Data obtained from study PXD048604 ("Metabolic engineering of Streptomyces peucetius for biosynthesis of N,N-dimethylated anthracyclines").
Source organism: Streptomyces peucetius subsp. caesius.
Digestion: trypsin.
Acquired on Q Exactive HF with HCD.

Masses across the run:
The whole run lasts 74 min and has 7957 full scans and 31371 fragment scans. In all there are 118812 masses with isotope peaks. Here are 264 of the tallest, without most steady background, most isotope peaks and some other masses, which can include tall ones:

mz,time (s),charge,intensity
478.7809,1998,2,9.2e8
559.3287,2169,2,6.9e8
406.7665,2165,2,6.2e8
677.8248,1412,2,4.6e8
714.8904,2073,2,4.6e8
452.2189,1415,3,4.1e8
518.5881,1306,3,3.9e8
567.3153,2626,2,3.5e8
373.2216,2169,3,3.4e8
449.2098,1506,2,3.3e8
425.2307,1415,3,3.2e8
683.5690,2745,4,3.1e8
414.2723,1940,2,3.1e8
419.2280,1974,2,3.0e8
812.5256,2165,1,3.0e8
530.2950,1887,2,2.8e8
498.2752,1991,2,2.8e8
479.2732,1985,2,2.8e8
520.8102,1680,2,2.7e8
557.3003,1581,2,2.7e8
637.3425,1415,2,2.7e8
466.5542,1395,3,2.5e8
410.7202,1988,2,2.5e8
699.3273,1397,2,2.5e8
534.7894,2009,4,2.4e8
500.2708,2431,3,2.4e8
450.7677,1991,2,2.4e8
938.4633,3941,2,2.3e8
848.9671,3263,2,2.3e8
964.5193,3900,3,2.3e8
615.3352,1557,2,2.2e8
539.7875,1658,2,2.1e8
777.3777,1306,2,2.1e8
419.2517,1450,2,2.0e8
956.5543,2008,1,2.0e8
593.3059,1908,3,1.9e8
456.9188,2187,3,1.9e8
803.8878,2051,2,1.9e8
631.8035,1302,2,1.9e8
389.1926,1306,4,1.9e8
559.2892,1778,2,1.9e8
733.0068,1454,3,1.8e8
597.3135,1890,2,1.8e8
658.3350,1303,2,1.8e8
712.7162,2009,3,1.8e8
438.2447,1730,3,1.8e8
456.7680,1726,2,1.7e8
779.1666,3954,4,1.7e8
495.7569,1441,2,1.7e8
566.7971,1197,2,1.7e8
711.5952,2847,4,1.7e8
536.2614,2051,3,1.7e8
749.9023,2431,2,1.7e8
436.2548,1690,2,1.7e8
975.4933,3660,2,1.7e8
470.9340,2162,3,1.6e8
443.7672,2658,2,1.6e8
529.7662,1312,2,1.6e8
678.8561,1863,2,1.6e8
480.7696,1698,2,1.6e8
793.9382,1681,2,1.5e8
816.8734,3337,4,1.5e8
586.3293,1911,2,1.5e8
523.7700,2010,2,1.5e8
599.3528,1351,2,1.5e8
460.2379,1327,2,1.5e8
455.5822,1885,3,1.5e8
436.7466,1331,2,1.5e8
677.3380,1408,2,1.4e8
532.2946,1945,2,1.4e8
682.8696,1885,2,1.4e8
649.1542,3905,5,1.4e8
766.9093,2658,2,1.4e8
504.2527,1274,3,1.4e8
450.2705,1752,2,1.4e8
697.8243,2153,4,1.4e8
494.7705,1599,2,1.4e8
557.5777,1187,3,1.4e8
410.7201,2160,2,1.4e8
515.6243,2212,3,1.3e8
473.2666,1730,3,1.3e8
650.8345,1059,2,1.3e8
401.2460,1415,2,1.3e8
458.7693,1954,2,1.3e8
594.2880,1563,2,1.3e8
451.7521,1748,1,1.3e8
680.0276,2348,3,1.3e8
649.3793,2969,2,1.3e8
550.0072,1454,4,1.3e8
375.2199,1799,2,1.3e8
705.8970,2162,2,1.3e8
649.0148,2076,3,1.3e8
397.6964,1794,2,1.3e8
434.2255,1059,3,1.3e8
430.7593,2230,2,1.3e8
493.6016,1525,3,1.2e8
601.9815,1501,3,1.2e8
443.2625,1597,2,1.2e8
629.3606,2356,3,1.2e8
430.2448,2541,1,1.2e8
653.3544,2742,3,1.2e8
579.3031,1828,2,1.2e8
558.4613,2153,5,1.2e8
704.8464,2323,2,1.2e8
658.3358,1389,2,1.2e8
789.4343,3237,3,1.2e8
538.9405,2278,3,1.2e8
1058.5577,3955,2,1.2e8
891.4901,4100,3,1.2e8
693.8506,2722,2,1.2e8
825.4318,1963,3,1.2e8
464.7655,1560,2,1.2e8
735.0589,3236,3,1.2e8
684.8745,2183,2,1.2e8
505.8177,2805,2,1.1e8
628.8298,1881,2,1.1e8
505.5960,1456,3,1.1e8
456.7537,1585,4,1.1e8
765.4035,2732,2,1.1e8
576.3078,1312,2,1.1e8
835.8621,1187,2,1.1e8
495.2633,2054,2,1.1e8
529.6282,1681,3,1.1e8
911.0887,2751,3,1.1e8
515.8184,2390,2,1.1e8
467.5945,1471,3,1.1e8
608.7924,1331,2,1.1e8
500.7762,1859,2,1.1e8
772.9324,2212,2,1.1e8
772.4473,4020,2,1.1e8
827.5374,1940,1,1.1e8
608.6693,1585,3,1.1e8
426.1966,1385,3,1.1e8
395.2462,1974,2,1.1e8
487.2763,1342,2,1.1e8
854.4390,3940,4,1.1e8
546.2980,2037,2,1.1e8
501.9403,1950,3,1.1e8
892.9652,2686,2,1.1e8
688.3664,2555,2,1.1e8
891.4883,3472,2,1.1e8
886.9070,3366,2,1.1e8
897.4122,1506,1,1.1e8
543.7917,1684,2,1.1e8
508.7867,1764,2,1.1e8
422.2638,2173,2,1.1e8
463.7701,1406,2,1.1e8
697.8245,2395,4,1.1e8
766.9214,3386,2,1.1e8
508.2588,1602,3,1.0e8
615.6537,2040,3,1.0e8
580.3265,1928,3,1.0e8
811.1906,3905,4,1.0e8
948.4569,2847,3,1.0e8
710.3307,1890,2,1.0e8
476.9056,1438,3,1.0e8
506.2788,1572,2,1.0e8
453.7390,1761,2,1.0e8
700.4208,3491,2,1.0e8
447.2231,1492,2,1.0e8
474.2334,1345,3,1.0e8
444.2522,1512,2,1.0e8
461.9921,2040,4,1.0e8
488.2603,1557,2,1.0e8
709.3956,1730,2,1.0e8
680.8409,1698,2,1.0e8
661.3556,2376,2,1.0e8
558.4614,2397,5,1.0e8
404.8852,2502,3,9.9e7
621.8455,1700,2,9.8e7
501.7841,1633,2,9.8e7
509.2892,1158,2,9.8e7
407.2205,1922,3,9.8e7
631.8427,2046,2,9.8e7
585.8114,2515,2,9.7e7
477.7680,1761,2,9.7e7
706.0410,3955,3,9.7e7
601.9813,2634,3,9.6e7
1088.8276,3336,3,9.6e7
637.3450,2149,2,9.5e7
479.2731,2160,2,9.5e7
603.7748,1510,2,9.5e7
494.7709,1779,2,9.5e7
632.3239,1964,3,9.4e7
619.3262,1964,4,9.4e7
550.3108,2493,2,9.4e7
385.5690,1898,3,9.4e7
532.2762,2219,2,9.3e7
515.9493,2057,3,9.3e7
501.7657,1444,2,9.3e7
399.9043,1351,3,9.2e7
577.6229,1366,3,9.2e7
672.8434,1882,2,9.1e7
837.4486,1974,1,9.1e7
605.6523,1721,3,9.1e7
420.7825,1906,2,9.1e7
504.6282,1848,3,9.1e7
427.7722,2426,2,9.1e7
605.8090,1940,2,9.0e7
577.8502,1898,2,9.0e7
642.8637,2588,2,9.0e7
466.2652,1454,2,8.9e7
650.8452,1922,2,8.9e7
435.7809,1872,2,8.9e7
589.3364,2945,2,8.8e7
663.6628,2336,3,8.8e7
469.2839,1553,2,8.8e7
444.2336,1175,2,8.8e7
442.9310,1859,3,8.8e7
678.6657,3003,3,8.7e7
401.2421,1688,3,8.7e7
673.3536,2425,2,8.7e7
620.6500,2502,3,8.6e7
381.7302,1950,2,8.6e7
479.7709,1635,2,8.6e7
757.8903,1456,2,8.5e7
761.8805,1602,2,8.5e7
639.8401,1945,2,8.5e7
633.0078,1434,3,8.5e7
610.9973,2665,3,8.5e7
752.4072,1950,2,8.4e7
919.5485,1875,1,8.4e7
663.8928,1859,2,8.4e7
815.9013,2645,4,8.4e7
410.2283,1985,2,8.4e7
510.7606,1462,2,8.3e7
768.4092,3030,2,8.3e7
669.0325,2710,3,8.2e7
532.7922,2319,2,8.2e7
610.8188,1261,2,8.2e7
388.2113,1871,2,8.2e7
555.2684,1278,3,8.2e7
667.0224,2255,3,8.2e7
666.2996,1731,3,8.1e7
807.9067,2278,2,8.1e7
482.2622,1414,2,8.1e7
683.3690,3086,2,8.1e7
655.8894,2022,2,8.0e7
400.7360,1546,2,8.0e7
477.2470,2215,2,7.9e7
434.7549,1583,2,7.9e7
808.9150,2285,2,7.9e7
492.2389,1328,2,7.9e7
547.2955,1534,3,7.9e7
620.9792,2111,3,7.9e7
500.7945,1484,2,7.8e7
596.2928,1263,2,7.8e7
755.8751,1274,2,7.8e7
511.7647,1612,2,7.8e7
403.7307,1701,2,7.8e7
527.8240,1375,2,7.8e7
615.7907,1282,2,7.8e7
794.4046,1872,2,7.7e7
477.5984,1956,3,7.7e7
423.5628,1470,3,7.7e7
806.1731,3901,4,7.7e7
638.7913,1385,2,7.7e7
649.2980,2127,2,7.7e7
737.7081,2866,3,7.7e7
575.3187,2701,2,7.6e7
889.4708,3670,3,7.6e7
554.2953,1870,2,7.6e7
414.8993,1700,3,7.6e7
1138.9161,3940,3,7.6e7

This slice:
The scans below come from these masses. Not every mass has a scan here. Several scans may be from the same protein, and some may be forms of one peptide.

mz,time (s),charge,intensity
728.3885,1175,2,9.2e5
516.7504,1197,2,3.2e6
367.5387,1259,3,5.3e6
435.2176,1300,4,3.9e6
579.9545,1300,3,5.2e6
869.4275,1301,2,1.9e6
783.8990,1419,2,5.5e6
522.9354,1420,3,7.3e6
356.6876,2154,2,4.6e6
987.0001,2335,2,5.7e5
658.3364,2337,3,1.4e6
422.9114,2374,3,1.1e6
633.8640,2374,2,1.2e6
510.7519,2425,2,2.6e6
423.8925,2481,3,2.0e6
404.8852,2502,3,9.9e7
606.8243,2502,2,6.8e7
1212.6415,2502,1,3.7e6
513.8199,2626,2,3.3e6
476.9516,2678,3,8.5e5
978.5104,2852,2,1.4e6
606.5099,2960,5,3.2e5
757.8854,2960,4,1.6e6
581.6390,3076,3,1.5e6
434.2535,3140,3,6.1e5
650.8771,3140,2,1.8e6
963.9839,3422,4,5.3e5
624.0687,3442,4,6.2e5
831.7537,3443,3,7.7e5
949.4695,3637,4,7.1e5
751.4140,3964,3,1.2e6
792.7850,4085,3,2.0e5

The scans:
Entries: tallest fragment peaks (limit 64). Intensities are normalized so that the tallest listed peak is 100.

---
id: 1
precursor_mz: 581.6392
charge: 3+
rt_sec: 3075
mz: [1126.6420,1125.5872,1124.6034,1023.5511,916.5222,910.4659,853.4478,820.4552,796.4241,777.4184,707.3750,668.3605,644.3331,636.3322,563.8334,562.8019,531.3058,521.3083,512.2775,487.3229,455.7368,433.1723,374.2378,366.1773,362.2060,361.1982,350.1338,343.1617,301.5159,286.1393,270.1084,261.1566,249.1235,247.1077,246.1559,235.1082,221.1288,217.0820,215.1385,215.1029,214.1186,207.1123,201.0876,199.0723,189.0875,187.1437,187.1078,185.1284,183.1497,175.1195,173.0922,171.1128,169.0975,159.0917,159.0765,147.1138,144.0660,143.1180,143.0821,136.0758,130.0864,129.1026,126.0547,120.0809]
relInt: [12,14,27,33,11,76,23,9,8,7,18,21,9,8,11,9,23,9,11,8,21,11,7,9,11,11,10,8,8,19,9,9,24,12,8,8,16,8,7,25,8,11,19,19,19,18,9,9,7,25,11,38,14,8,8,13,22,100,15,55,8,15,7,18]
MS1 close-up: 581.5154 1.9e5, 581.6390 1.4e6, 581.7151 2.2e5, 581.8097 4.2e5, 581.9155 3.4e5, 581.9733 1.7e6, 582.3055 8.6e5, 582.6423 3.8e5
Proposed sequence: GIVDAYTLGGQHGLWR
ID confidence: 99%
Also possible: none
Fragment assignments:
m/z 175.1195: y1
m/z 361.1982: y2
m/z 531.3058: y4
m/z 668.3605: y5
m/z 796.4241: y6
m/z 853.4478: y7
m/z 910.4659: y8
m/z 455.7368: y8^2
m/z 1023.5511: y9
m/z 512.2775: y9^2
m/z 1124.6034: y10
m/z 562.8019: y10^2
m/z 644.3331: y11^2
m/z 171.1128: b2
m/z 143.1180: a2
m/z 187.1078: int VD-28
m/z 187.1437: int TL-28
m/z 207.1123: int AY-28
m/z 215.1029: int VD
m/z 215.1385: int TL
m/z 235.1082: int AY
m/z 286.1393: int VDA
m/z 350.1338: int DAY
m/z 136.0758: imm. Y
m/z 159.0917: imm. W
Looks chimeric with: AAAEIADFLGGK, charge 2, m/z 581.81; its peaks: b2 143.0821, y1 147.1138, b3 214.1186, y3 261.1566, b4 343.1617, y4 374.2378, y5 521.3083, y6 636.3322, y7 707.3750, y8 820.4552

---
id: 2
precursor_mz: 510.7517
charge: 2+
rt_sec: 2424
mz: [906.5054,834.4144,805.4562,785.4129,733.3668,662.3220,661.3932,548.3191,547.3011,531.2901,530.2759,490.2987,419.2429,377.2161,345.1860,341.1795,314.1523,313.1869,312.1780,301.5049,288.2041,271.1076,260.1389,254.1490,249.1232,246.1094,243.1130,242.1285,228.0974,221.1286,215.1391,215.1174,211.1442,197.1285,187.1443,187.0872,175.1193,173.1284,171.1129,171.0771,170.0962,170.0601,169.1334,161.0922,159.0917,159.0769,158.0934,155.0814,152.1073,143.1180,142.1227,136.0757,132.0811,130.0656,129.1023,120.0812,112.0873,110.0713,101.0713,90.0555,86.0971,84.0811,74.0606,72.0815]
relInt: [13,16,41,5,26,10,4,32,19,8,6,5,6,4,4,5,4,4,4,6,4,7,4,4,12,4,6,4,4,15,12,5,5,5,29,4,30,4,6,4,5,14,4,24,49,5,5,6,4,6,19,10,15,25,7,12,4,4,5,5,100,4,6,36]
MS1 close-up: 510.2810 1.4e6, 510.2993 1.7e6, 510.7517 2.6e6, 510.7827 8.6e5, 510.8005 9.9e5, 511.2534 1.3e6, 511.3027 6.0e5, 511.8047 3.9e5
Proposed sequence: WTADQMLR
ID confidence: 99%
Also possible: none
From: Trk system potassium uptake protein TrkA (OGH68_28050, A0ABY6ID54)
Fragment assignments:
m/z 175.1193: y1
m/z 288.2041: y2
m/z 419.2429: y3
m/z 547.3011: y4
m/z 662.3220: y5
m/z 733.3668: y6
m/z 834.4144: y7
m/z 158.0934: y1-17
m/z 530.2759: y4-17
m/z 260.1389: a2
m/z 74.0606: imm. T
m/z 86.0971: imm. L/I
m/z 101.0713: imm. Q
m/z 112.0873: imm. R-17
m/z 159.0917: imm. W

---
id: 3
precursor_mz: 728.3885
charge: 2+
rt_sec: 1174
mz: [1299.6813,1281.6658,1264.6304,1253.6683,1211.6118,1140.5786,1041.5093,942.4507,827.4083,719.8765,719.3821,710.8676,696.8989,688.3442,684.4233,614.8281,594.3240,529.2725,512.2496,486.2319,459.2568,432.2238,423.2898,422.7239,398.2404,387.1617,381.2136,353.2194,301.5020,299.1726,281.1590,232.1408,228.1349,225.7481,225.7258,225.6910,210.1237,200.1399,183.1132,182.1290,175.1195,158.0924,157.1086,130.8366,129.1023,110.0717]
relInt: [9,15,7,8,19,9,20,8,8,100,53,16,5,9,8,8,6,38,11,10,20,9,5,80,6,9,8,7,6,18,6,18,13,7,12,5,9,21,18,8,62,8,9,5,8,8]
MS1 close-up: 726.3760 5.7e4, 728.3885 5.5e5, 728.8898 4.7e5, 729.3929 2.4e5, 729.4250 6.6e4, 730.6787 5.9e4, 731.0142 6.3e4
Proposed sequence: QVAVVDRQQGAER
ID confidence: 95%
Also possible: none
Fragment assignments:
m/z 175.1195: y1
m/z 432.2238: y4
m/z 688.3442: y6
m/z 422.7239: y7^2
m/z 614.8281: y11^2
m/z 228.1349: b2
m/z 299.1726: b3
m/z 398.2404: b4
m/z 1281.6658: b12
m/z 157.1086: y1-18
m/z 158.0924: y1-17
m/z 827.4083: y7-17
m/z 942.4507: y8-17
m/z 1041.5093: y9-17
m/z 1140.5786: y10-17
m/z 1211.6118: y11-17
m/z 210.1237: b2-18
m/z 281.1590: b3-18
m/z 381.2136: b4-17
m/z 594.3240: b6-18
m/z 1264.6304: b12-17
m/z 200.1399: a2
m/z 1253.6683: a12
m/z 719.3821: prec-18^2
m/z 719.8765: prec-17^2

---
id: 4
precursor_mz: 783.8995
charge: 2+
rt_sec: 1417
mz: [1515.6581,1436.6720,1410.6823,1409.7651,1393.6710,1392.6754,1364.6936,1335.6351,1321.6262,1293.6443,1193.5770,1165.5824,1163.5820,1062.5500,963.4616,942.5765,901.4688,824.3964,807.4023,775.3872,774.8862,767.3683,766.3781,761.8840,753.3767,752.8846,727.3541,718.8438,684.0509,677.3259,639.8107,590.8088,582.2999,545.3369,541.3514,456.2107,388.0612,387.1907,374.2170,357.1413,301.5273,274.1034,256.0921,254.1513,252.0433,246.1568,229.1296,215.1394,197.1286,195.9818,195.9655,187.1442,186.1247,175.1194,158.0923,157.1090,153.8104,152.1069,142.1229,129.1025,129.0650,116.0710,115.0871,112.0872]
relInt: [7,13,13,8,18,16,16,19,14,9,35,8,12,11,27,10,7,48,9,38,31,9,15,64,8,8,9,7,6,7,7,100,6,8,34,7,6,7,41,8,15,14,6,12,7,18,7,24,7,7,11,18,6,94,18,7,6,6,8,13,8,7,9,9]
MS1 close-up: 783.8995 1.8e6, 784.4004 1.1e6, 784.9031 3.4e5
Proposed sequence: ITGDTVRGTYEQAR
ID confidence: 99%
Also possible: none
Fragment assignments:
m/z 175.1194: y1
m/z 246.1568: y2
m/z 374.2170: y3
m/z 767.3683: y6
m/z 824.3964: y7
m/z 590.8088: y10^2
m/z 727.3541: y13^2
m/z 215.1394: b2
m/z 387.1907: b4
m/z 901.4688: b9
m/z 1193.5770: b11
m/z 1321.6262: b12
m/z 1392.6754: b13
m/z 157.1090: y1-18
m/z 158.0923: y1-17
m/z 229.1296: y2-17
m/z 963.4616: y8-17
m/z 1062.5500: y9-17
m/z 1163.5820: y10-17
m/z 582.2999: y10-17^2
m/z 639.8107: y11-17^2
m/z 1335.6351: y12-17
m/z 1436.6720: y13-17
m/z 718.8438: y13-17^2
m/z 197.1286: b2-18
m/z 254.1513: b3-18
m/z 187.1442: a2
m/z 1165.5824: a11
m/z 1293.6443: a12
m/z 774.8862: prec-18^2
m/z 775.3872: prec-17^2
m/z 256.0921: int TGD-18
m/z 274.1034: int TGD
m/z 112.0872: imm. R-17
m/z 1393.6710: b13 iso1

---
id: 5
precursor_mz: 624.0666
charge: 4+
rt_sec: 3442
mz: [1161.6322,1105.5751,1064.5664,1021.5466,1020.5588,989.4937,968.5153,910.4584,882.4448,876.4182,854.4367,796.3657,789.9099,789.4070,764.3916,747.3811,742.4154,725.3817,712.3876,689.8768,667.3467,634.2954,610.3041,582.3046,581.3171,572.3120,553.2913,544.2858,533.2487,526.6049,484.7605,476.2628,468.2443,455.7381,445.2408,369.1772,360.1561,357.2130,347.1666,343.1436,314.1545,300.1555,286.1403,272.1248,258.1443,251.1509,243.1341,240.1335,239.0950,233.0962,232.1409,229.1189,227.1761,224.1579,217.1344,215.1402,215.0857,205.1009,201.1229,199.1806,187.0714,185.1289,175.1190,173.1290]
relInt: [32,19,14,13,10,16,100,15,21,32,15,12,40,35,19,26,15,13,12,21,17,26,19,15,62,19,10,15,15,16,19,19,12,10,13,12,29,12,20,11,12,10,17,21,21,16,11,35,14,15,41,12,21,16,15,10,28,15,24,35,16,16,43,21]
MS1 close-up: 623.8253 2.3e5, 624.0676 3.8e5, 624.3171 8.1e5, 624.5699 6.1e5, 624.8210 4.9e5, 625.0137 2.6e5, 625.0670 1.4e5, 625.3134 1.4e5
Proposed sequence: MTVGDIIGEPFDIHPEVAPKGDR
ID confidence: 90%
Also possible: none
From: Dipeptide ABC transporter ATP-binding protein (OGH68_23890, A0ABY6IE24)
Fragment assignments:
m/z 175.1190: y1
m/z 347.1666: y3
m/z 572.3120: y5
m/z 742.4154: y7
m/z 968.5153: y9
m/z 484.7605: y9^2
m/z 1105.5751: y10
m/z 553.2913: y10^2
m/z 667.3467: y12^2
m/z 789.4070: y14^2
m/z 526.6049: y14^3
m/z 882.4448: y16^2
m/z 233.0962: b2
m/z 876.4182: b16^2
m/z 854.4367: y8-17
m/z 544.2858: y10-18^2
m/z 215.0857: b2-18
m/z 314.1545: b3-18
m/z 205.1009: a2
m/z 240.1335: int TVG-18
m/z 258.1443: int TVG
m/z 272.1248: int VGD
m/z 286.1403: int GDI
m/z 300.1555: int IGE
m/z 360.1561: int PFD
m/z 789.9099: y14^2 iso1

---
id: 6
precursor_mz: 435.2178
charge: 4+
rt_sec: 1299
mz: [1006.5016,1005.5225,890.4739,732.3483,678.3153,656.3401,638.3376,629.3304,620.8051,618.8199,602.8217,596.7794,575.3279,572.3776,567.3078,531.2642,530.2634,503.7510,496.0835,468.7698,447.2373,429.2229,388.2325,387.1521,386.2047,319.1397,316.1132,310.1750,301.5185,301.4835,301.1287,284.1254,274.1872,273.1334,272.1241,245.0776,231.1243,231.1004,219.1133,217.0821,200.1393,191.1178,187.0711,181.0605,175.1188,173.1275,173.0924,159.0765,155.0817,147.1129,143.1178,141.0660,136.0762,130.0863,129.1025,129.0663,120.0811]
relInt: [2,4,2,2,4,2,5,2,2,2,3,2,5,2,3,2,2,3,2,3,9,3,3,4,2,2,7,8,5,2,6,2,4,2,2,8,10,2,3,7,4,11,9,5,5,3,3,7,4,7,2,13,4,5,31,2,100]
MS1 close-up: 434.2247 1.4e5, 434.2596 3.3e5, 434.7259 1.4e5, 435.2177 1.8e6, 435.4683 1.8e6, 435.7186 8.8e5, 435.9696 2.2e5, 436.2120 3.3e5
Proposed sequence: FADEAAKDDSIKHYK
ID confidence: 99%
Also possible: none
Fragment assignments:
m/z 147.1129: y1
m/z 310.1750: y2
m/z 447.2373: y3
m/z 575.3279: y4
m/z 388.2325: y6^2
m/z 890.4739: y7
m/z 567.3078: y9^2
m/z 602.8217: y10^2
m/z 638.3376: y11^2
m/z 219.1133: b2
m/z 129.1025: y1-18
m/z 130.0863: y1-17
m/z 429.2229: y3-18
m/z 629.3304: y11-18^2
m/z 191.1178: a2
m/z 159.0765: int AD-28
m/z 187.0711: int AD
m/z 200.1393: int AK
m/z 217.0821: int DE-28
m/z 245.0776: int DE
m/z 272.1241: int EAA
m/z 273.1334: int HY-28
m/z 301.1287: int HY
m/z 316.1132: int ADE
m/z 386.2047: int AAKD
m/z 387.1521: int ADEA
m/z 120.0811: imm. F
m/z 136.0762: imm. Y

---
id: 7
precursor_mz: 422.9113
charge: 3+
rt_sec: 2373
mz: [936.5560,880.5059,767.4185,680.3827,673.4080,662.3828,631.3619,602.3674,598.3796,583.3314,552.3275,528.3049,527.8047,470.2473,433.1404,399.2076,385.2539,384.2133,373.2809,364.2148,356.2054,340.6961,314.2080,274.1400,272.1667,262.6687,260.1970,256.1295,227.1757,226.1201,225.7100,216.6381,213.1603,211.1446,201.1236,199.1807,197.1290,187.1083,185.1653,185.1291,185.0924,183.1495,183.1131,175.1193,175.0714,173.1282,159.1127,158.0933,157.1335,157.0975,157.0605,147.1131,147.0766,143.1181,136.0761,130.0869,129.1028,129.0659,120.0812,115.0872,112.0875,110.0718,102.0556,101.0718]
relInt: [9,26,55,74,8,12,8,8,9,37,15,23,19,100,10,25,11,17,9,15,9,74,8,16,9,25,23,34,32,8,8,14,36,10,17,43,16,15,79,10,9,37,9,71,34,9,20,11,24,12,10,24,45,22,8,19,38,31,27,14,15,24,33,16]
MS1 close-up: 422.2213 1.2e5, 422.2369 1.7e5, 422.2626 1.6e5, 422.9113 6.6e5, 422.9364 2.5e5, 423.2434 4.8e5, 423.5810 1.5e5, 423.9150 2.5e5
Proposed sequence: SSVLLSPLASHR
ID confidence: 99%
Also possible: none
Fragment assignments:
m/z 175.1193: y1
m/z 399.2076: y3
m/z 470.2473: y4
m/z 583.3314: y5
m/z 680.3827: y6
m/z 340.6961: y6^2
m/z 767.4185: y7
m/z 384.2133: y7^2
m/z 880.5059: y8
m/z 175.0714: b2
m/z 274.1400: b3
m/z 158.0933: y1-17
m/z 157.0605: b2-18
m/z 256.1295: b3-18
m/z 147.0766: a2
m/z 157.0975: int SP-28
m/z 157.1335: int LA-28
m/z 159.1127: int SV-28
m/z 173.1282: int LS-28
m/z 183.1131: int LS-18
m/z 183.1495: int PL-28
m/z 185.0924: int SP
m/z 185.1291: int LA
m/z 185.1653: int VL-28
m/z 187.1083: int SV
m/z 199.1807: int LL-28
m/z 201.1236: int LS
m/z 211.1446: int PL
m/z 213.1603: int VL
m/z 227.1757: int LL
m/z 314.2080: int LLS
m/z 110.0718: imm. H
m/z 112.0875: imm. R-17

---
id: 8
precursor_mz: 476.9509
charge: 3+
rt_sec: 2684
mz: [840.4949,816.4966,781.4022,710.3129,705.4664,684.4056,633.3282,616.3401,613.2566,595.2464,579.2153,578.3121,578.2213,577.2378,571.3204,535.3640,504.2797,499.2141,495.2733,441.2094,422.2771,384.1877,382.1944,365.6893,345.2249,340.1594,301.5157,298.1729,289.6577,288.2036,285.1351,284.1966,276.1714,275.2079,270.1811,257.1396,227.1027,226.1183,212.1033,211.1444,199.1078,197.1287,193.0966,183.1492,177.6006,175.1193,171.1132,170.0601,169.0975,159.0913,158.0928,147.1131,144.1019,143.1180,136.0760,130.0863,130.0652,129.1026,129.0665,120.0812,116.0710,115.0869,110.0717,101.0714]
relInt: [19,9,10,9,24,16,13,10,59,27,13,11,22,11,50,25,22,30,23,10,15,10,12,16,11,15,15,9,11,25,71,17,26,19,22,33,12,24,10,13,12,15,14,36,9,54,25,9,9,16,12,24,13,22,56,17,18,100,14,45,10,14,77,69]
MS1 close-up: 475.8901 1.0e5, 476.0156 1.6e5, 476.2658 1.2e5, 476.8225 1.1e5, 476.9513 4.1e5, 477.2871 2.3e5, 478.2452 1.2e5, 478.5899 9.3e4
Proposed sequence: HFPLTQGILFKK
ID confidence: 99%
Also possible: none
From: Dipeptide ABC transporter ATP-binding protein (OGH68_23890, A0ABY6IE24)
Fragment assignments:
m/z 147.1131: y1
m/z 275.2079: y2
m/z 422.2771: y3
m/z 535.3640: y4
m/z 705.4664: y6
m/z 285.1351: b2
m/z 495.2733: b4
m/z 781.4022: b7
m/z 129.1026: y1-18
m/z 130.0863: y1-17
m/z 816.4966: y7-17
m/z 578.3121: b5-18
m/z 289.6577: b5-18^2
m/z 257.1396: a2
m/z 284.1966: int GIL
m/z 101.0714: imm. Q
m/z 110.0717: imm. H
m/z 120.0812: imm. F
Looks chimeric with: IGVLPEGLR, charge 2, m/z 477.29; its peaks: b2 171.1132, y1 175.1193, b3 270.1811, y2 288.2036, y3 345.2249, y5 571.3204, y6 684.4056, y8 840.4949

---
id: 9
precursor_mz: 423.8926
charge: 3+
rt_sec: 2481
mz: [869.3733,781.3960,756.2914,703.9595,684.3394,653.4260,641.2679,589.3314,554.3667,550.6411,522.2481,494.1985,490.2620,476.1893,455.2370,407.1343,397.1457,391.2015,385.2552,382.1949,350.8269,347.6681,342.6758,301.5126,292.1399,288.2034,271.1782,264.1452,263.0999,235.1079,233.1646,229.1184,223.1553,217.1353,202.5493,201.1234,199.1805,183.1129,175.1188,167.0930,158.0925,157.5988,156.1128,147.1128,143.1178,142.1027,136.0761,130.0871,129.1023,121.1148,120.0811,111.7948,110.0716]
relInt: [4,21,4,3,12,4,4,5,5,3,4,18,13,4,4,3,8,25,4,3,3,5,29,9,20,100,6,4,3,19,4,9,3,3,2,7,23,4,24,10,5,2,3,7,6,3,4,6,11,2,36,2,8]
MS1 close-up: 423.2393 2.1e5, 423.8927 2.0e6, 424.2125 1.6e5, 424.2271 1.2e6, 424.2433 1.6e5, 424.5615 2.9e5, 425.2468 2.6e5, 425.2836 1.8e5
Proposed sequence: ILDFPH[Carbamidomethyl]SDLR
ID confidence: 75%
Also possible: none
Fragment assignments:
m/z 175.1188: y1
m/z 288.2034: y2
m/z 490.2620: y4
m/z 684.3394: y5
m/z 342.6758: y5^2
m/z 781.3960: y6
m/z 391.2015: y6^2
m/z 522.2481: y8^2
m/z 158.0925: y1-17
m/z 271.1782: y2-17
m/z 382.1949: y6-18^2
m/z 199.1805: a2
m/z 201.1234: int LD-28
m/z 229.1184: int LD
m/z 264.1452: int PH[Carbamidomethyl]-28
m/z 292.1399: int PH[Carbamidomethyl]
m/z 397.1457: int H[Carbamidomethyl]SD
m/z 494.1985: int PH[Carbamidomethyl]SD
m/z 110.0716: imm. H
m/z 120.0811: imm. F

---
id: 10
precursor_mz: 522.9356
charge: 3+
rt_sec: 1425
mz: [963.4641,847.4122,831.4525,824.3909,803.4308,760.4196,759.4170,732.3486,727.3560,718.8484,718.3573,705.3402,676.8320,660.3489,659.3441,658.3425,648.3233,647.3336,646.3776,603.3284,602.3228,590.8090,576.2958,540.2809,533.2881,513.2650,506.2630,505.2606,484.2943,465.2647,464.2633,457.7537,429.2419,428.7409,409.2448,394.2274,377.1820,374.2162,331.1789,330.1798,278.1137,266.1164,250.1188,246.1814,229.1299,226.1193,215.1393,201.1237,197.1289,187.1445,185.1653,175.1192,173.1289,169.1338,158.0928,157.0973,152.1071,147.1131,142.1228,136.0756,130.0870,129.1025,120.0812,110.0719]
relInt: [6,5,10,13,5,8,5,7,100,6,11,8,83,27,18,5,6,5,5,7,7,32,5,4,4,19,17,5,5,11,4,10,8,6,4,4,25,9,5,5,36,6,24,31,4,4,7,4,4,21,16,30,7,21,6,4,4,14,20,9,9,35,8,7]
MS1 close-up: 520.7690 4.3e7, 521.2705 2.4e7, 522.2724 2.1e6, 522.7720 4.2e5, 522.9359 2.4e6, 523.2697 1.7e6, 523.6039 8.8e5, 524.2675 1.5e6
Same neutral mass as scan 4, at another charge and at about the same time. Recurring here: scan 4's b2, y1, y3, y7, y10^2 and y13^2.
Proposed sequence: ITGDTVRGTYEQAR
ID confidence: 99%
Also possible: none
Fragment assignments:
m/z 175.1192: y1
m/z 374.2162: y3
m/z 824.3909: y7
m/z 540.2809: y9^2
m/z 590.8090: y10^2
m/z 648.3233: y11^2
m/z 676.8320: y12^2
m/z 727.3560: y13^2
m/z 215.1393: b2
m/z 158.0928: y1-17
m/z 229.1299: y2-17
m/z 963.4641: y8-17
m/z 718.3573: y13-18^2
m/z 718.8484: y13-17^2
m/z 197.1289: b2-18
m/z 187.1445: a2
m/z 173.1289: int TV-28
m/z 201.1237: int TV
m/z 136.0756: imm. Y

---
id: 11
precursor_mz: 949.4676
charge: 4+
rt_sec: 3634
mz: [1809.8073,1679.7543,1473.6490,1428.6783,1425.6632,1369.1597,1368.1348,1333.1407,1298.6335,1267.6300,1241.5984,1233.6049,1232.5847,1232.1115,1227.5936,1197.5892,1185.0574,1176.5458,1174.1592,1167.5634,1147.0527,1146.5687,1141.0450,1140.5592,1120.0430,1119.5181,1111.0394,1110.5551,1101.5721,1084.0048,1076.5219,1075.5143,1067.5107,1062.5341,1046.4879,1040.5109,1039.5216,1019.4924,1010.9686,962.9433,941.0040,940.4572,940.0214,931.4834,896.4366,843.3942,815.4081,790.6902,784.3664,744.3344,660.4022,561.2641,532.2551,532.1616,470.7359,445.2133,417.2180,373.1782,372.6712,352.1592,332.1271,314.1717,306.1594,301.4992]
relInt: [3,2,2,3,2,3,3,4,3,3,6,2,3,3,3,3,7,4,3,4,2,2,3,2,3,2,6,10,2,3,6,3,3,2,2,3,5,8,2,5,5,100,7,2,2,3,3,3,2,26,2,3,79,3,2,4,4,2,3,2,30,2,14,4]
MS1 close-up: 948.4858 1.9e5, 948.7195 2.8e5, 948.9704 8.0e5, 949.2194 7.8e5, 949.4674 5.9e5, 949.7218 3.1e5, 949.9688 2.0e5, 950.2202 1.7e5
Proposed sequence: MAEIGTDVQIYDHPTHPYTQALLSAVPVPDPEMR picked at isotope +3
ID confidence: 80%
Also possible: MAEIGTDVQ[Deamidated]IYDHPTHPYTQALLSAVPVPDPEMR picked at isotope +2 - 5%; MAEIGTDVQIYDHPTHPYTQ[Deamidated]ALLSAVPVPDPEMR picked at isotope +2 - 5%
Either deamidation, or the instrument picked a heavier isotope.
From: Dipeptide ABC transporter ATP-binding protein (OGH68_23890, A0ABY6IE24)
Fragment assignments, taking the likeliest candidate:
m/z 306.1594: y2
m/z 532.2551: y4
m/z 744.3344: y6
m/z 372.6712: y6^2
m/z 843.3942: y7
m/z 940.4572: y8
m/z 470.7359: y8^2
m/z 1039.5216: y9
m/z 1110.5551: y10
m/z 1197.5892: y11
m/z 332.1271: b3
m/z 445.2133: b4
m/z 1473.6490: b13
m/z 1185.0574: b21^2
m/z 1241.5984: b22^2
m/z 1040.5109: b10-18
m/z 1176.5458: b21-17^2
m/z 1232.5847: b22-18^2
m/z 1333.1407: b24-17^2
m/z 1368.1348: b25-18^2
m/z 417.2180: a4
m/z 314.1717: int AEI
m/z 561.2641: int PYTQA

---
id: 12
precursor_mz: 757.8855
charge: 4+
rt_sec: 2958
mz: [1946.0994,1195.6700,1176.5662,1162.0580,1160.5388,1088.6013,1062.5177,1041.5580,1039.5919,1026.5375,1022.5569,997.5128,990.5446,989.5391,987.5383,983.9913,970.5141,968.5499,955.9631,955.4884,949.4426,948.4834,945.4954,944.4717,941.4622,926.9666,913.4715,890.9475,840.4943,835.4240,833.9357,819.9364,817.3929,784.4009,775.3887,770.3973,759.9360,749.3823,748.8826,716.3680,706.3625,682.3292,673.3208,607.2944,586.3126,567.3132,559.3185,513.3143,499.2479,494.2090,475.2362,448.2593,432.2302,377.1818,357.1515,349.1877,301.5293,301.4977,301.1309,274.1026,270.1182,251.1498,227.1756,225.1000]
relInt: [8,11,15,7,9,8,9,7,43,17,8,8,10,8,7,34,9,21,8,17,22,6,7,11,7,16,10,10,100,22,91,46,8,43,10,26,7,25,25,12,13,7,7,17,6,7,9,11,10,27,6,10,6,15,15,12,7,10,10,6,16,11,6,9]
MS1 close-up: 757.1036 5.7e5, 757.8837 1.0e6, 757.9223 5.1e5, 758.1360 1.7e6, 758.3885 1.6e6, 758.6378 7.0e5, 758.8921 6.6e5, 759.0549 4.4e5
Proposed sequence: RNSVTGTVEARPNNAVWGGLNEVLHSHN
ID confidence: 99%
Also possible: none
Fragment assignments:
m/z 270.1182: y2
m/z 357.1515: y3
m/z 494.2090: y4
m/z 607.2944: y5
m/z 706.3625: y6
m/z 949.4426: y8
m/z 475.2362: y8^2
m/z 1062.5177: y9
m/z 1176.5662: y11
m/z 716.3680: b7
m/z 944.4717: b9
m/z 586.3126: b11^2
m/z 748.8826: b14^2
m/z 784.4009: b15^2
m/z 833.9357: b16^2
m/z 926.9666: b17^2
m/z 955.4884: b18^2
m/z 983.9913: b19^2
m/z 1162.0580: b22^2
m/z 817.3929: y7-18
m/z 673.3208: y12-17^2
m/z 997.5128: b10-18
m/z 499.2479: b10-18^2
m/z 775.3887: b15-18^2
m/z 225.1000: int HS
m/z 251.1498: int LH
m/z 301.1309: int WGG
m/z 682.3292: int PNNAVW
m/z 749.3823: b14^2 iso1

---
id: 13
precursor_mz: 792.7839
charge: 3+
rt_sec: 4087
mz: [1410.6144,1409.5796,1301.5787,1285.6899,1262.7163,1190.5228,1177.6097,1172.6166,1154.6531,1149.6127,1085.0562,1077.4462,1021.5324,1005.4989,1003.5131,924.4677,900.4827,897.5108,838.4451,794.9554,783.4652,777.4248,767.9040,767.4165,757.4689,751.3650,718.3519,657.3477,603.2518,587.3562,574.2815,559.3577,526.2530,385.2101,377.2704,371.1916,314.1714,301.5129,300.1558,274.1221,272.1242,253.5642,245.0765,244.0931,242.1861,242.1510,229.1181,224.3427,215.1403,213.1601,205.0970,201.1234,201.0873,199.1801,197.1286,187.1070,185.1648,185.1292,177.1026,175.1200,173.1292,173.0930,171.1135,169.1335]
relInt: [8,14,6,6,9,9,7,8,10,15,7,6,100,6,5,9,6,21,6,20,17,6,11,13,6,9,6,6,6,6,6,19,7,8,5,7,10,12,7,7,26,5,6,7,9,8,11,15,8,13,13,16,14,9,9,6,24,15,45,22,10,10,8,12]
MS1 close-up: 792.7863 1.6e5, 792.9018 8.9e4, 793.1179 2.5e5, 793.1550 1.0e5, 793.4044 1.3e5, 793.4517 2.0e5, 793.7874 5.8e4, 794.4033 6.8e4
Proposed sequence: unknown

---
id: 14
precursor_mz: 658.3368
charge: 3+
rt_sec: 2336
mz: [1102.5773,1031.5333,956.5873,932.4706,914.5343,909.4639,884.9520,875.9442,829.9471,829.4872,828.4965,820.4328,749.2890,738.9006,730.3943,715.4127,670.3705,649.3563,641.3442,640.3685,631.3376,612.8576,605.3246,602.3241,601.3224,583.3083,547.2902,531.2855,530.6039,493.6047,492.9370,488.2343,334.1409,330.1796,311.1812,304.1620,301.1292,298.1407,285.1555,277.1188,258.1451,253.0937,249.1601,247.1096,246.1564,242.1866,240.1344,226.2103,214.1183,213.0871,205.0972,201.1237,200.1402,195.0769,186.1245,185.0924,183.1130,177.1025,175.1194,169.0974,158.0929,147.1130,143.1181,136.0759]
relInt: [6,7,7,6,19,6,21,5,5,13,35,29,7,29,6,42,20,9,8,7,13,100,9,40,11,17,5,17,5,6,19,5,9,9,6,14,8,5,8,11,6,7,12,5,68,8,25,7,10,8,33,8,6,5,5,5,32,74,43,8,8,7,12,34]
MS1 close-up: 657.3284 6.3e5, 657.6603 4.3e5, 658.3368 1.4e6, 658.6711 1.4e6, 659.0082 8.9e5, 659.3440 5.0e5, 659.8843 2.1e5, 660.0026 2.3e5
Proposed sequence: GFEYHDGPRPLVLTSER
ID confidence: 99%
Also possible: none
Fragment assignments:
m/z 175.1194: y1
m/z 304.1620: y2
m/z 605.3246: y5
m/z 914.5343: y8
m/z 612.8576: y11^2
m/z 670.3705: y12^2
m/z 738.9006: y13^2
m/z 820.4328: y14^2
m/z 547.2902: y14^3
m/z 884.9520: y15^2
m/z 205.0972: b2
m/z 334.1409: b3
m/z 749.2890: b6
m/z 158.0929: y1-17
m/z 730.3943: y13-17^2
m/z 875.9442: y15-18^2
m/z 177.1025: a2
m/z 253.0937: int HD
m/z 277.1188: int FE
m/z 301.1292: int YH
m/z 311.1812: int GPR
m/z 136.0759: imm. Y

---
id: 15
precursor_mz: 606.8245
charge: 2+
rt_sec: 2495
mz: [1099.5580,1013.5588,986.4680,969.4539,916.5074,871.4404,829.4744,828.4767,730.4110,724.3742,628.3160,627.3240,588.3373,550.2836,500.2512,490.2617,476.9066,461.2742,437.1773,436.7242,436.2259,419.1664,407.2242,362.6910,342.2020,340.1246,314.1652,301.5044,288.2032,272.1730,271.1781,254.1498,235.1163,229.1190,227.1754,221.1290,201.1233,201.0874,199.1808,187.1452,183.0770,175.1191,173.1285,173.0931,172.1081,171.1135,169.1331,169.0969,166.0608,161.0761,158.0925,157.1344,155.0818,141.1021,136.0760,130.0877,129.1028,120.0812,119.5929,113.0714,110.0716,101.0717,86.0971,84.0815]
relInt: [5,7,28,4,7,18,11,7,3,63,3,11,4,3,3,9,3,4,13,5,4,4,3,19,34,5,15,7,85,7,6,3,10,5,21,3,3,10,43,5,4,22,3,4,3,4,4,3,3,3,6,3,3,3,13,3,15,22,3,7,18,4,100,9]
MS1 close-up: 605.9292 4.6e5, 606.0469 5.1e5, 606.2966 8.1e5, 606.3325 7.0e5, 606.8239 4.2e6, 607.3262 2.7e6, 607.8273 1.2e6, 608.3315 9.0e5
Proposed sequence: ILDFPHSDLR
ID confidence: 99%
Also possible: none
Fragment assignments:
m/z 175.1191: y1
m/z 288.2032: y2
m/z 490.2617: y4
m/z 627.3240: y5
m/z 314.1652: y5^2
m/z 724.3742: y6
m/z 362.6910: y6^2
m/z 871.4404: y7
m/z 436.2259: y7^2
m/z 986.4680: y8
m/z 1099.5580: y9
m/z 550.2836: y9^2
m/z 227.1754: b2
m/z 342.2020: b3
m/z 158.0925: y1-17
m/z 271.1781: y2-17
m/z 969.4539: y8-17
m/z 199.1808: a2
m/z 201.1233: int LD-28
m/z 229.1190: int LD
m/z 340.1246: int HSD
m/z 437.1773: int PHSD
m/z 86.0971: imm. L/I
m/z 110.0716: imm. H
m/z 120.0812: imm. F

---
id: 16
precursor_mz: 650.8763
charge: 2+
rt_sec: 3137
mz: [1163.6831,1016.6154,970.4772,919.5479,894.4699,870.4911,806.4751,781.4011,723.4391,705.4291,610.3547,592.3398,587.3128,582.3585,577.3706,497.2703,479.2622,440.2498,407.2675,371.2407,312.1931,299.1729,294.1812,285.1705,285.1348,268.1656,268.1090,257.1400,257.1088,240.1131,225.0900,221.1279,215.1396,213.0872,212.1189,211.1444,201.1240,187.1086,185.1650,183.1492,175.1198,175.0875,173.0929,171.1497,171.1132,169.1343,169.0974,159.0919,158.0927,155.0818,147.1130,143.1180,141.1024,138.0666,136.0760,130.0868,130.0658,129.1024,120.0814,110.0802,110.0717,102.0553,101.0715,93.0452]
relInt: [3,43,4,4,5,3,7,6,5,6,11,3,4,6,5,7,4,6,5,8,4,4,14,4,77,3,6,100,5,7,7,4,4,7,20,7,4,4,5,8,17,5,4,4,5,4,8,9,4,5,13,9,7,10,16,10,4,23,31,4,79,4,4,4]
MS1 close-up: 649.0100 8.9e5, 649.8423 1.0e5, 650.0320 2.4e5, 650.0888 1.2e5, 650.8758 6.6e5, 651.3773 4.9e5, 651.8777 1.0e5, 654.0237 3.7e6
Relative to scan 8, the neutral mass is about 128.09 Da lighter. The peaks in common include scan 8's b2, b7 and y1. Moved by the same mass: that scan's y3 to 294.1812 (y2 here), y4 to 407.2675 (y3 here), y6 to 577.3706 (y5 here).
Proposed sequence: HFPLTQGILFK
ID confidence: 99%
Also possible: none
From: Dipeptide ABC transporter ATP-binding protein (OGH68_23890, A0ABY6IE24)
Fragment assignments:
m/z 147.1130: y1
m/z 294.1812: y2
m/z 407.2675: y3
m/z 577.3706: y5
m/z 705.4291: y6
m/z 806.4751: y7
m/z 1016.6154: y9
m/z 1163.6831: y10
m/z 285.1348: b2
m/z 781.4011: b7
m/z 129.1024: y1-18
m/z 130.0868: y1-17
m/z 257.1400: a2
m/z 143.1180: int GI-28
m/z 171.1132: int GI
m/z 183.1492: int PL-28
m/z 211.1444: int PL
m/z 215.1396: int LT
m/z 299.1729: int QGI
m/z 312.1931: int PLT
m/z 440.2498: int PLTQ
m/z 497.2703: int PLTQG
m/z 610.3547: int PLTQGI
m/z 101.0715: imm. Q
m/z 110.0717: imm. H
m/z 120.0814: imm. F

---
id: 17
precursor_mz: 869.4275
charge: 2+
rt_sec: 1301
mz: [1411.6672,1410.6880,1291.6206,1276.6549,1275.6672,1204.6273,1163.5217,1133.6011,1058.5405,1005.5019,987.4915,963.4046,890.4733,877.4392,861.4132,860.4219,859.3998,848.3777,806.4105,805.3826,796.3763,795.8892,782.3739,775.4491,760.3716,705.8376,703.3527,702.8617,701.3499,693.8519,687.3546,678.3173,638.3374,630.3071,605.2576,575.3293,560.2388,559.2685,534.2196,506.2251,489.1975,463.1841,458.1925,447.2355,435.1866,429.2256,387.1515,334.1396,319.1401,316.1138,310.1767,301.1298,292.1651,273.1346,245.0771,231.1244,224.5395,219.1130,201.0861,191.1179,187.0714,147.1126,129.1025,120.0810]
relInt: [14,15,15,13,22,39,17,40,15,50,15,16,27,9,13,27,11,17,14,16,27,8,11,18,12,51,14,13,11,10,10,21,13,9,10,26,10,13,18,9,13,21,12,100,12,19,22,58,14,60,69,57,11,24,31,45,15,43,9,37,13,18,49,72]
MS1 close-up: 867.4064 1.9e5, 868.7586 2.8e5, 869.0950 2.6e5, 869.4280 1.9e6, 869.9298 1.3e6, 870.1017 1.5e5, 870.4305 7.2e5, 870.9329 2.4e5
Same neutral mass as scan 6, at another charge and at about the same time. Recurring here: that scan's b2, y1, y2, y3, y4, y7 and y11^2.
Proposed sequence: FADEAAKDDSIKHYK
ID confidence: 99%
Also possible: none
Fragment assignments:
m/z 147.1126: y1
m/z 310.1767: y2
m/z 447.2355: y3
m/z 575.3293: y4
m/z 775.4491: y6
m/z 890.4733: y7
m/z 1005.5019: y8
m/z 1133.6011: y9
m/z 1204.6273: y10
m/z 1275.6672: y11
m/z 638.3374: y11^2
m/z 702.8617: y12^2
m/z 760.3716: y13^2
m/z 795.8892: y14^2
m/z 219.1130: b2
m/z 334.1396: b3
m/z 463.1841: b4
m/z 534.2196: b5
m/z 605.2576: b6
m/z 848.3777: b8
m/z 963.4046: b9
m/z 1163.5217: b11
m/z 1291.6206: b12
m/z 796.3763: b14^2
m/z 129.1025: y1-18
m/z 292.1651: y2-18
m/z 429.2256: y3-18
m/z 987.4915: y8-18
m/z 693.8519: y12-18^2
m/z 705.8376: b13-18^2
m/z 191.1179: a2
m/z 435.1866: a4
m/z 506.2251: a5
m/z 860.4219: prec-18^2
m/z 187.0714: int AD
m/z 201.0861: int EA
m/z 245.0771: int DE
m/z 273.1346: int HY-28
m/z 301.1298: int HY
m/z 316.1138: int ADE
m/z 387.1515: int ADEA
m/z 120.0810: imm. F

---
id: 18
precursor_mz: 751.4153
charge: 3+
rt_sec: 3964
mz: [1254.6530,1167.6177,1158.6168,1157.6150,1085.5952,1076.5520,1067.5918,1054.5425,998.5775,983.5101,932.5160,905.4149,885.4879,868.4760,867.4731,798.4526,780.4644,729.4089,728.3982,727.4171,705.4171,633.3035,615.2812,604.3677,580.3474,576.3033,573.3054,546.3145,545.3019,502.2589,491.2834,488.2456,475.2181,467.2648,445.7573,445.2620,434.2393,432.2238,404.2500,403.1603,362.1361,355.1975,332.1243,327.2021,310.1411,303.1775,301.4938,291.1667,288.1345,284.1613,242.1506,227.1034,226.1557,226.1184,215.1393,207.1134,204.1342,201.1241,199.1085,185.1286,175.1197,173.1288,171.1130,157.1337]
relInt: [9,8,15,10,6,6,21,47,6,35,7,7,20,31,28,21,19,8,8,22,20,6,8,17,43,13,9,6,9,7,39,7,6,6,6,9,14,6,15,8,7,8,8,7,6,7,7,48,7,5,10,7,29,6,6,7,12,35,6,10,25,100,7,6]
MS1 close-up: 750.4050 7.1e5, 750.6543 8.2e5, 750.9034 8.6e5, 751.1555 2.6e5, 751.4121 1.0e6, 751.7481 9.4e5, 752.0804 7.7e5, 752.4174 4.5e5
Proposed sequence: SIPKPSGIFASLADYTLSISGK
ID confidence: 99%
Also possible: none
Fragment assignments:
m/z 204.1342: y2
m/z 291.1667: y3
m/z 404.2500: y4
m/z 491.2834: y5
m/z 604.3677: y6
m/z 705.4171: y7
m/z 868.4760: y8
m/z 983.5101: y9
m/z 1054.5425: y10
m/z 1167.6177: y11
m/z 1254.6530: y12
m/z 201.1241: b2
m/z 780.4644: b8
m/z 998.5775: b10
m/z 1085.5952: b11
m/z 1067.5918: b11-18
m/z 173.1288: a2
m/z 157.1337: int LA-28
m/z 171.1130: int GI
m/z 185.1286: int LA
m/z 215.1393: int TL
m/z 226.1557: int PK
m/z 355.1975: int PSGI
m/z 467.2648: int PKPSG
m/z 573.3054: int PSGIFA
m/z 580.3474: int PKPSGI

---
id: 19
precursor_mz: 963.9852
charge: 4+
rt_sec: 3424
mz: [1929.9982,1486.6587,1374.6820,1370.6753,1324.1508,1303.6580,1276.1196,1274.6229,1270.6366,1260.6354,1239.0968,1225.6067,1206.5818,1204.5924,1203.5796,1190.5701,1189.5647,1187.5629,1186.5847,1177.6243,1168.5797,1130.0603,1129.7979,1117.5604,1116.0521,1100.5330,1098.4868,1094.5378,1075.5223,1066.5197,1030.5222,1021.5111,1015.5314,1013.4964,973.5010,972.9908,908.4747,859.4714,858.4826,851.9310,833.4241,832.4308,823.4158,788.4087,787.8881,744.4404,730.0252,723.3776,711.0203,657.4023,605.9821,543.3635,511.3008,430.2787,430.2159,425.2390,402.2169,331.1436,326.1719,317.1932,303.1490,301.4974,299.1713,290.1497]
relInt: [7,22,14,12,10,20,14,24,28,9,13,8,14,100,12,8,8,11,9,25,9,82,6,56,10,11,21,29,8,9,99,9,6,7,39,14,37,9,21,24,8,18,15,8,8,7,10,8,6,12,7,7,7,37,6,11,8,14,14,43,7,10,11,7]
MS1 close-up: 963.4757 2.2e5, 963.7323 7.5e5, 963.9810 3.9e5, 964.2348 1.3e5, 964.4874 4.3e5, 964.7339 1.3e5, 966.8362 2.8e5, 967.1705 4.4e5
Proposed sequence: RVTGVGFDQDTLREAGIEDAGAFAAVSSGDNSNIIAAR picked at isotope +2
ID confidence: 99%
Also possible: none
From: Trk system potassium uptake protein TrkA (OGH68_28050, A0ABY6ID54)
Fragment assignments:
m/z 317.1932: y3
m/z 430.2787: y4
m/z 543.3635: y5
m/z 657.4023: y6
m/z 744.4404: y7
m/z 858.4826: y8
m/z 973.5010: y9
m/z 1030.5222: y10
m/z 1117.5604: y11
m/z 1204.5924: y12
m/z 1303.6580: y13
m/z 1374.6820: y14
m/z 832.4308: b8
m/z 1075.5223: b10
m/z 723.3776: b13^2
m/z 787.8881: b14^2
m/z 823.4158: b15^2
m/z 851.9310: b16^2
m/z 908.4747: b17^2
m/z 605.9821: b17^3
m/z 972.9908: b18^2
m/z 711.0203: b20^3
m/z 1094.5378: b21^2
m/z 730.0252: b21^3
m/z 1130.0603: b22^2
m/z 1203.5796: b23^2
m/z 1239.0968: b24^2
m/z 1274.6229: b25^2
m/z 1324.1508: b26^2
m/z 1013.4964: y10-17
m/z 1100.5330: y11-17
m/z 1186.5847: y12-18
m/z 1187.5629: y12-17
m/z 1066.5197: y22-17^2
m/z 1021.5111: b19-18^2
m/z 290.1497: int AFA

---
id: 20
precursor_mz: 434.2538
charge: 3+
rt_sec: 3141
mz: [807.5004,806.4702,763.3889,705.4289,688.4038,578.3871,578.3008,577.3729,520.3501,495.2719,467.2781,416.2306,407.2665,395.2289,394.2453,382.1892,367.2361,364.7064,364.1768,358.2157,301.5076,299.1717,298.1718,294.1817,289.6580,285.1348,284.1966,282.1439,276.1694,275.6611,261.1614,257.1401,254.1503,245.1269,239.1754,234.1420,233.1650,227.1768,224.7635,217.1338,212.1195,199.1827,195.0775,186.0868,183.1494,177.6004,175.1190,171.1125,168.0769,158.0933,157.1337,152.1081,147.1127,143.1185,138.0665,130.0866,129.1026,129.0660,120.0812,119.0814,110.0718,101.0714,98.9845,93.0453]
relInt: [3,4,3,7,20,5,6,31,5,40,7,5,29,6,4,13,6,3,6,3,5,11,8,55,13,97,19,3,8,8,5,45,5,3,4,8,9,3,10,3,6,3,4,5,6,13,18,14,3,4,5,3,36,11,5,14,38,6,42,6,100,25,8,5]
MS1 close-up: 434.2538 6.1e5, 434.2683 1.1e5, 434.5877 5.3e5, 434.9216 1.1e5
The same neutral mass as scan 16, in a different charge state and at about the same time. The peaks in common include scan 16's b2, y1, y2, y3, y5, y6 and y7.
Proposed sequence: HFPLTQGILFK
ID confidence: 99%
Also possible: none
From: Dipeptide ABC transporter ATP-binding protein (OGH68_23890, A0ABY6IE24)
Fragment assignments:
m/z 147.1127: y1
m/z 294.1817: y2
m/z 407.2665: y3
m/z 520.3501: y4
m/z 577.3729: y5
m/z 705.4289: y6
m/z 806.4702: y7
m/z 285.1348: b2
m/z 382.1892: b3
m/z 495.2719: b4
m/z 129.1026: y1-18
m/z 130.0866: y1-17
m/z 276.1694: y2-18
m/z 688.4038: y6-17
m/z 395.2289: y7-17^2
m/z 364.1768: b3-18
m/z 289.6580: b5-18^2
m/z 763.3889: b7-18
m/z 257.1401: a2
m/z 467.2781: a4
m/z 143.1185: int GI-28
m/z 158.0933: int QG-28
m/z 171.1125: int GI
m/z 186.0868: int QG
m/z 199.1827: int IL-28
m/z 217.1338: int FP-28
m/z 227.1768: int IL
m/z 233.1650: int LF-28
m/z 245.1269: int FP
m/z 261.1614: int LF
m/z 284.1966: int GIL
m/z 299.1717: int QGI
m/z 358.2157: int FPL
m/z 101.0714: imm. Q
m/z 110.0718: imm. H
m/z 120.0812: imm. F

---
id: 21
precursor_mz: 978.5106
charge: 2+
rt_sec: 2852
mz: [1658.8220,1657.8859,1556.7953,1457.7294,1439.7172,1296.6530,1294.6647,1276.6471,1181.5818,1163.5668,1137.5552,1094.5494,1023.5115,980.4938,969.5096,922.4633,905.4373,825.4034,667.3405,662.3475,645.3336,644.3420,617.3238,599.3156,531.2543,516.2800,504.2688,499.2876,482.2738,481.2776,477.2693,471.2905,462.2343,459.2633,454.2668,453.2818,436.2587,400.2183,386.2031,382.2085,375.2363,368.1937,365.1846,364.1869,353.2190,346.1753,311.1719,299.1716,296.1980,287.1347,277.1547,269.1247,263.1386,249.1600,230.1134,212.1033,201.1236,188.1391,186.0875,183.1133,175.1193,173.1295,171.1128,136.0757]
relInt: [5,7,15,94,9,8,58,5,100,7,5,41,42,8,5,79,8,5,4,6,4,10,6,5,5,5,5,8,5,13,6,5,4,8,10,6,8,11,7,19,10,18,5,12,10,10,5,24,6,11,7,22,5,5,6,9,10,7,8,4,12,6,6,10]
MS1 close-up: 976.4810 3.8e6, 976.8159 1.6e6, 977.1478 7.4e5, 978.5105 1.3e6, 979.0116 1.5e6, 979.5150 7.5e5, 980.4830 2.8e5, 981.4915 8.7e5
Proposed sequence: IGQTVYLSATPGTYELSR
ID confidence: 99%
Also possible: none
From: UvrABC system protein B (uvrB, A0ABY6I3G2)
Fragment assignments:
m/z 175.1193: y1
m/z 375.2363: y3
m/z 667.3405: y5
m/z 825.4034: y7
m/z 922.4633: y8
m/z 1023.5115: y9
m/z 1094.5494: y10
m/z 1181.5818: y11
m/z 1294.6647: y12
m/z 1457.7294: y13
m/z 1556.7953: y14
m/z 171.1128: b2
m/z 299.1716: b3
m/z 400.2183: b4
m/z 499.2876: b5
m/z 662.3475: b6
m/z 905.4373: y8-17
m/z 1163.5668: y11-18
m/z 1276.6471: y12-18
m/z 1439.7172: y13-18
m/z 382.2085: b4-18
m/z 481.2776: b5-18
m/z 644.3420: b6-18
m/z 471.2905: a5
m/z 969.5096: prec-18^2
m/z 173.1295: int TV-28
m/z 183.1133: int TV-18
m/z 186.0875: int GQ
m/z 201.1236: int TV
m/z 212.1033: int QT-18
m/z 230.1134: int QT
m/z 249.1600: int YL-28
m/z 263.1386: int VY
m/z 269.1247: int GQT-18
m/z 277.1547: int YL
m/z 287.1347: int GQT
m/z 346.1753: int TVY-18
m/z 364.1869: int TVY
m/z 386.2031: int GQTV
m/z 477.2693: int TVYL
m/z 136.0757: imm. Y

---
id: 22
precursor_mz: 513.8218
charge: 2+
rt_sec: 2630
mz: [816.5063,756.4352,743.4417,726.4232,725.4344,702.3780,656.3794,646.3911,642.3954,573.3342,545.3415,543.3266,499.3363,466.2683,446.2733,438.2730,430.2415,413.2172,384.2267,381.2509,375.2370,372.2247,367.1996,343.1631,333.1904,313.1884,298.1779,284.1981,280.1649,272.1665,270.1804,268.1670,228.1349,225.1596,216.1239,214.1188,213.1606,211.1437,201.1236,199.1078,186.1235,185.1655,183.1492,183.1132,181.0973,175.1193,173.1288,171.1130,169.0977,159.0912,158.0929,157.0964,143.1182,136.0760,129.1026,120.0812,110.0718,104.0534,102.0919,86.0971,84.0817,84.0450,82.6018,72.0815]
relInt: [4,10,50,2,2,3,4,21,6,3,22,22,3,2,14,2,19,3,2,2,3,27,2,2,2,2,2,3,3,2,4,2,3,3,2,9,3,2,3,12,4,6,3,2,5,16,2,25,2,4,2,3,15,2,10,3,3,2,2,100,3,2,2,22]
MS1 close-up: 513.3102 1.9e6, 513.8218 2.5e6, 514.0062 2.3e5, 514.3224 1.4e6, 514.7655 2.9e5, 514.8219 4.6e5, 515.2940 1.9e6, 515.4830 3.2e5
Proposed sequence: LGIPTVATVR
ID confidence: 99%
Also possible: none
From: Trk system potassium uptake protein TrkA (OGH68_28050, A0ABY6ID54)
Fragment assignments:
m/z 175.1193: y1
m/z 375.2370: y3
m/z 446.2733: y4
m/z 545.3415: y5
m/z 646.3911: y6
m/z 743.4417: y7
m/z 372.2247: y7^2
m/z 171.1130: b2
m/z 284.1981: b3
m/z 381.2509: b4
m/z 158.0929: y1-17
m/z 725.4344: y7-18
m/z 726.4232: y7-17
m/z 143.1182: a2
m/z 173.1288: int TV-28
m/z 181.0973: int PT-18
m/z 183.1132: int TV-18
m/z 183.1492: int IP-28
m/z 199.1078: int PT
m/z 201.1236: int TV
m/z 211.1437: int IP
m/z 268.1670: int GIP
m/z 280.1649: int PTV-18
m/z 298.1779: int PTV
m/z 72.0815: imm. V
m/z 86.0971: imm. L/I
Looks chimeric with: GLVNVLPTGR, charge 2, m/z 513.31; its peaks: b3 270.1804, y3 333.1904, b4 384.2267, y4 430.2415, y5 543.3266, y6 642.3954, y7 756.4352

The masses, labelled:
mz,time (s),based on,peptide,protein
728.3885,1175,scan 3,QVAVVDRQQGAER,-
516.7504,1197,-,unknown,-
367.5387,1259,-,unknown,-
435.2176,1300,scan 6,FADEAAKDDSIKHYK,-
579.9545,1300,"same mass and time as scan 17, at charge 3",FADEAAKDDSIKHYK,-
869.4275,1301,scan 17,FADEAAKDDSIKHYK,-
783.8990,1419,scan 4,ITGDTVRGTYEQAR,-
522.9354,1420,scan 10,ITGDTVRGTYEQAR,-
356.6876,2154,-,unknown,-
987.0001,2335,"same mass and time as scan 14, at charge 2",GFEYHDGPRPLVLTSER,-
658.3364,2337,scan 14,GFEYHDGPRPLVLTSER,-
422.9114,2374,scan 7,SSVLLSPLASHR,-
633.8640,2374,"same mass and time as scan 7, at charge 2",SSVLLSPLASHR,-
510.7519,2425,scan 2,WTADQMLR,Trk system potassium uptake protein TrkA (A0ABY6ID54)
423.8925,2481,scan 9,ILDFPH[Carbamidomethyl]SDLR (uncertain),-
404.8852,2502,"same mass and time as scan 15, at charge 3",ILDFPHSDLR,-
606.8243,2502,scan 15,ILDFPHSDLR,-
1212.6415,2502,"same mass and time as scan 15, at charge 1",ILDFPHSDLR,-
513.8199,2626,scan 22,LGIPTVATVR,Trk system potassium uptake protein TrkA (A0ABY6ID54)
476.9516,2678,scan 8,HFPLTQGILFKK,Dipeptide ABC transporter ATP-binding protein (A0ABY6IE24)
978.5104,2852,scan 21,IGQTVYLSATPGTYELSR,uvrB
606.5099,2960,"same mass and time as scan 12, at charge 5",RNSVTGTVEARPNNAVWGGLNEVLHSHN,-
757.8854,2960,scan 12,RNSVTGTVEARPNNAVWGGLNEVLHSHN,-
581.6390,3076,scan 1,GIVDAYTLGGQHGLWR,-
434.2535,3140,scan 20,HFPLTQGILFK,Dipeptide ABC transporter ATP-binding protein (A0ABY6IE24)
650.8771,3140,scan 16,HFPLTQGILFK,Dipeptide ABC transporter ATP-binding protein (A0ABY6IE24)
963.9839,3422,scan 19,RVTGVGFDQDTLREAGIEDAGAFAAVSSGDNSNIIAAR picked at isotope +2,Trk system potassium uptake protein TrkA (A0ABY6ID54)
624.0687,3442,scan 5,MTVGDIIGEPFDIHPEVAPKGDR,Dipeptide ABC transporter ATP-binding protein (A0ABY6IE24)
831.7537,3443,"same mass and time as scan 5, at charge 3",MTVGDIIGEPFDIHPEVAPKGDR,Dipeptide ABC transporter ATP-binding protein (A0ABY6IE24)
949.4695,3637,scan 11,MAEIGTDVQIYDHPTHPYTQALLSAVPVPDPEMR picked at isotope +3 (uncertain),Dipeptide ABC transporter ATP-binding protein (A0ABY6IE24)
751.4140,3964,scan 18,SIPKPSGIFASLADYTLSISGK,-
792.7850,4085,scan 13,unknown,-

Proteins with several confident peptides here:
- Scans 2, 19 and 22: 3 peptides of Trk system potassium uptake protein TrkA (OGH68_28050, A0ABY6ID54). These scans cover residues 47-84 and 111-128 of its 222 residues.
- Scans 5, 8, 11, 16 and 20: 4 peptides of Dipeptide ABC transporter ATP-binding protein (OGH68_23890, A0ABY6IE24). These scans cover residues 54-65, 151-173 and 276-309 of its 382 residues.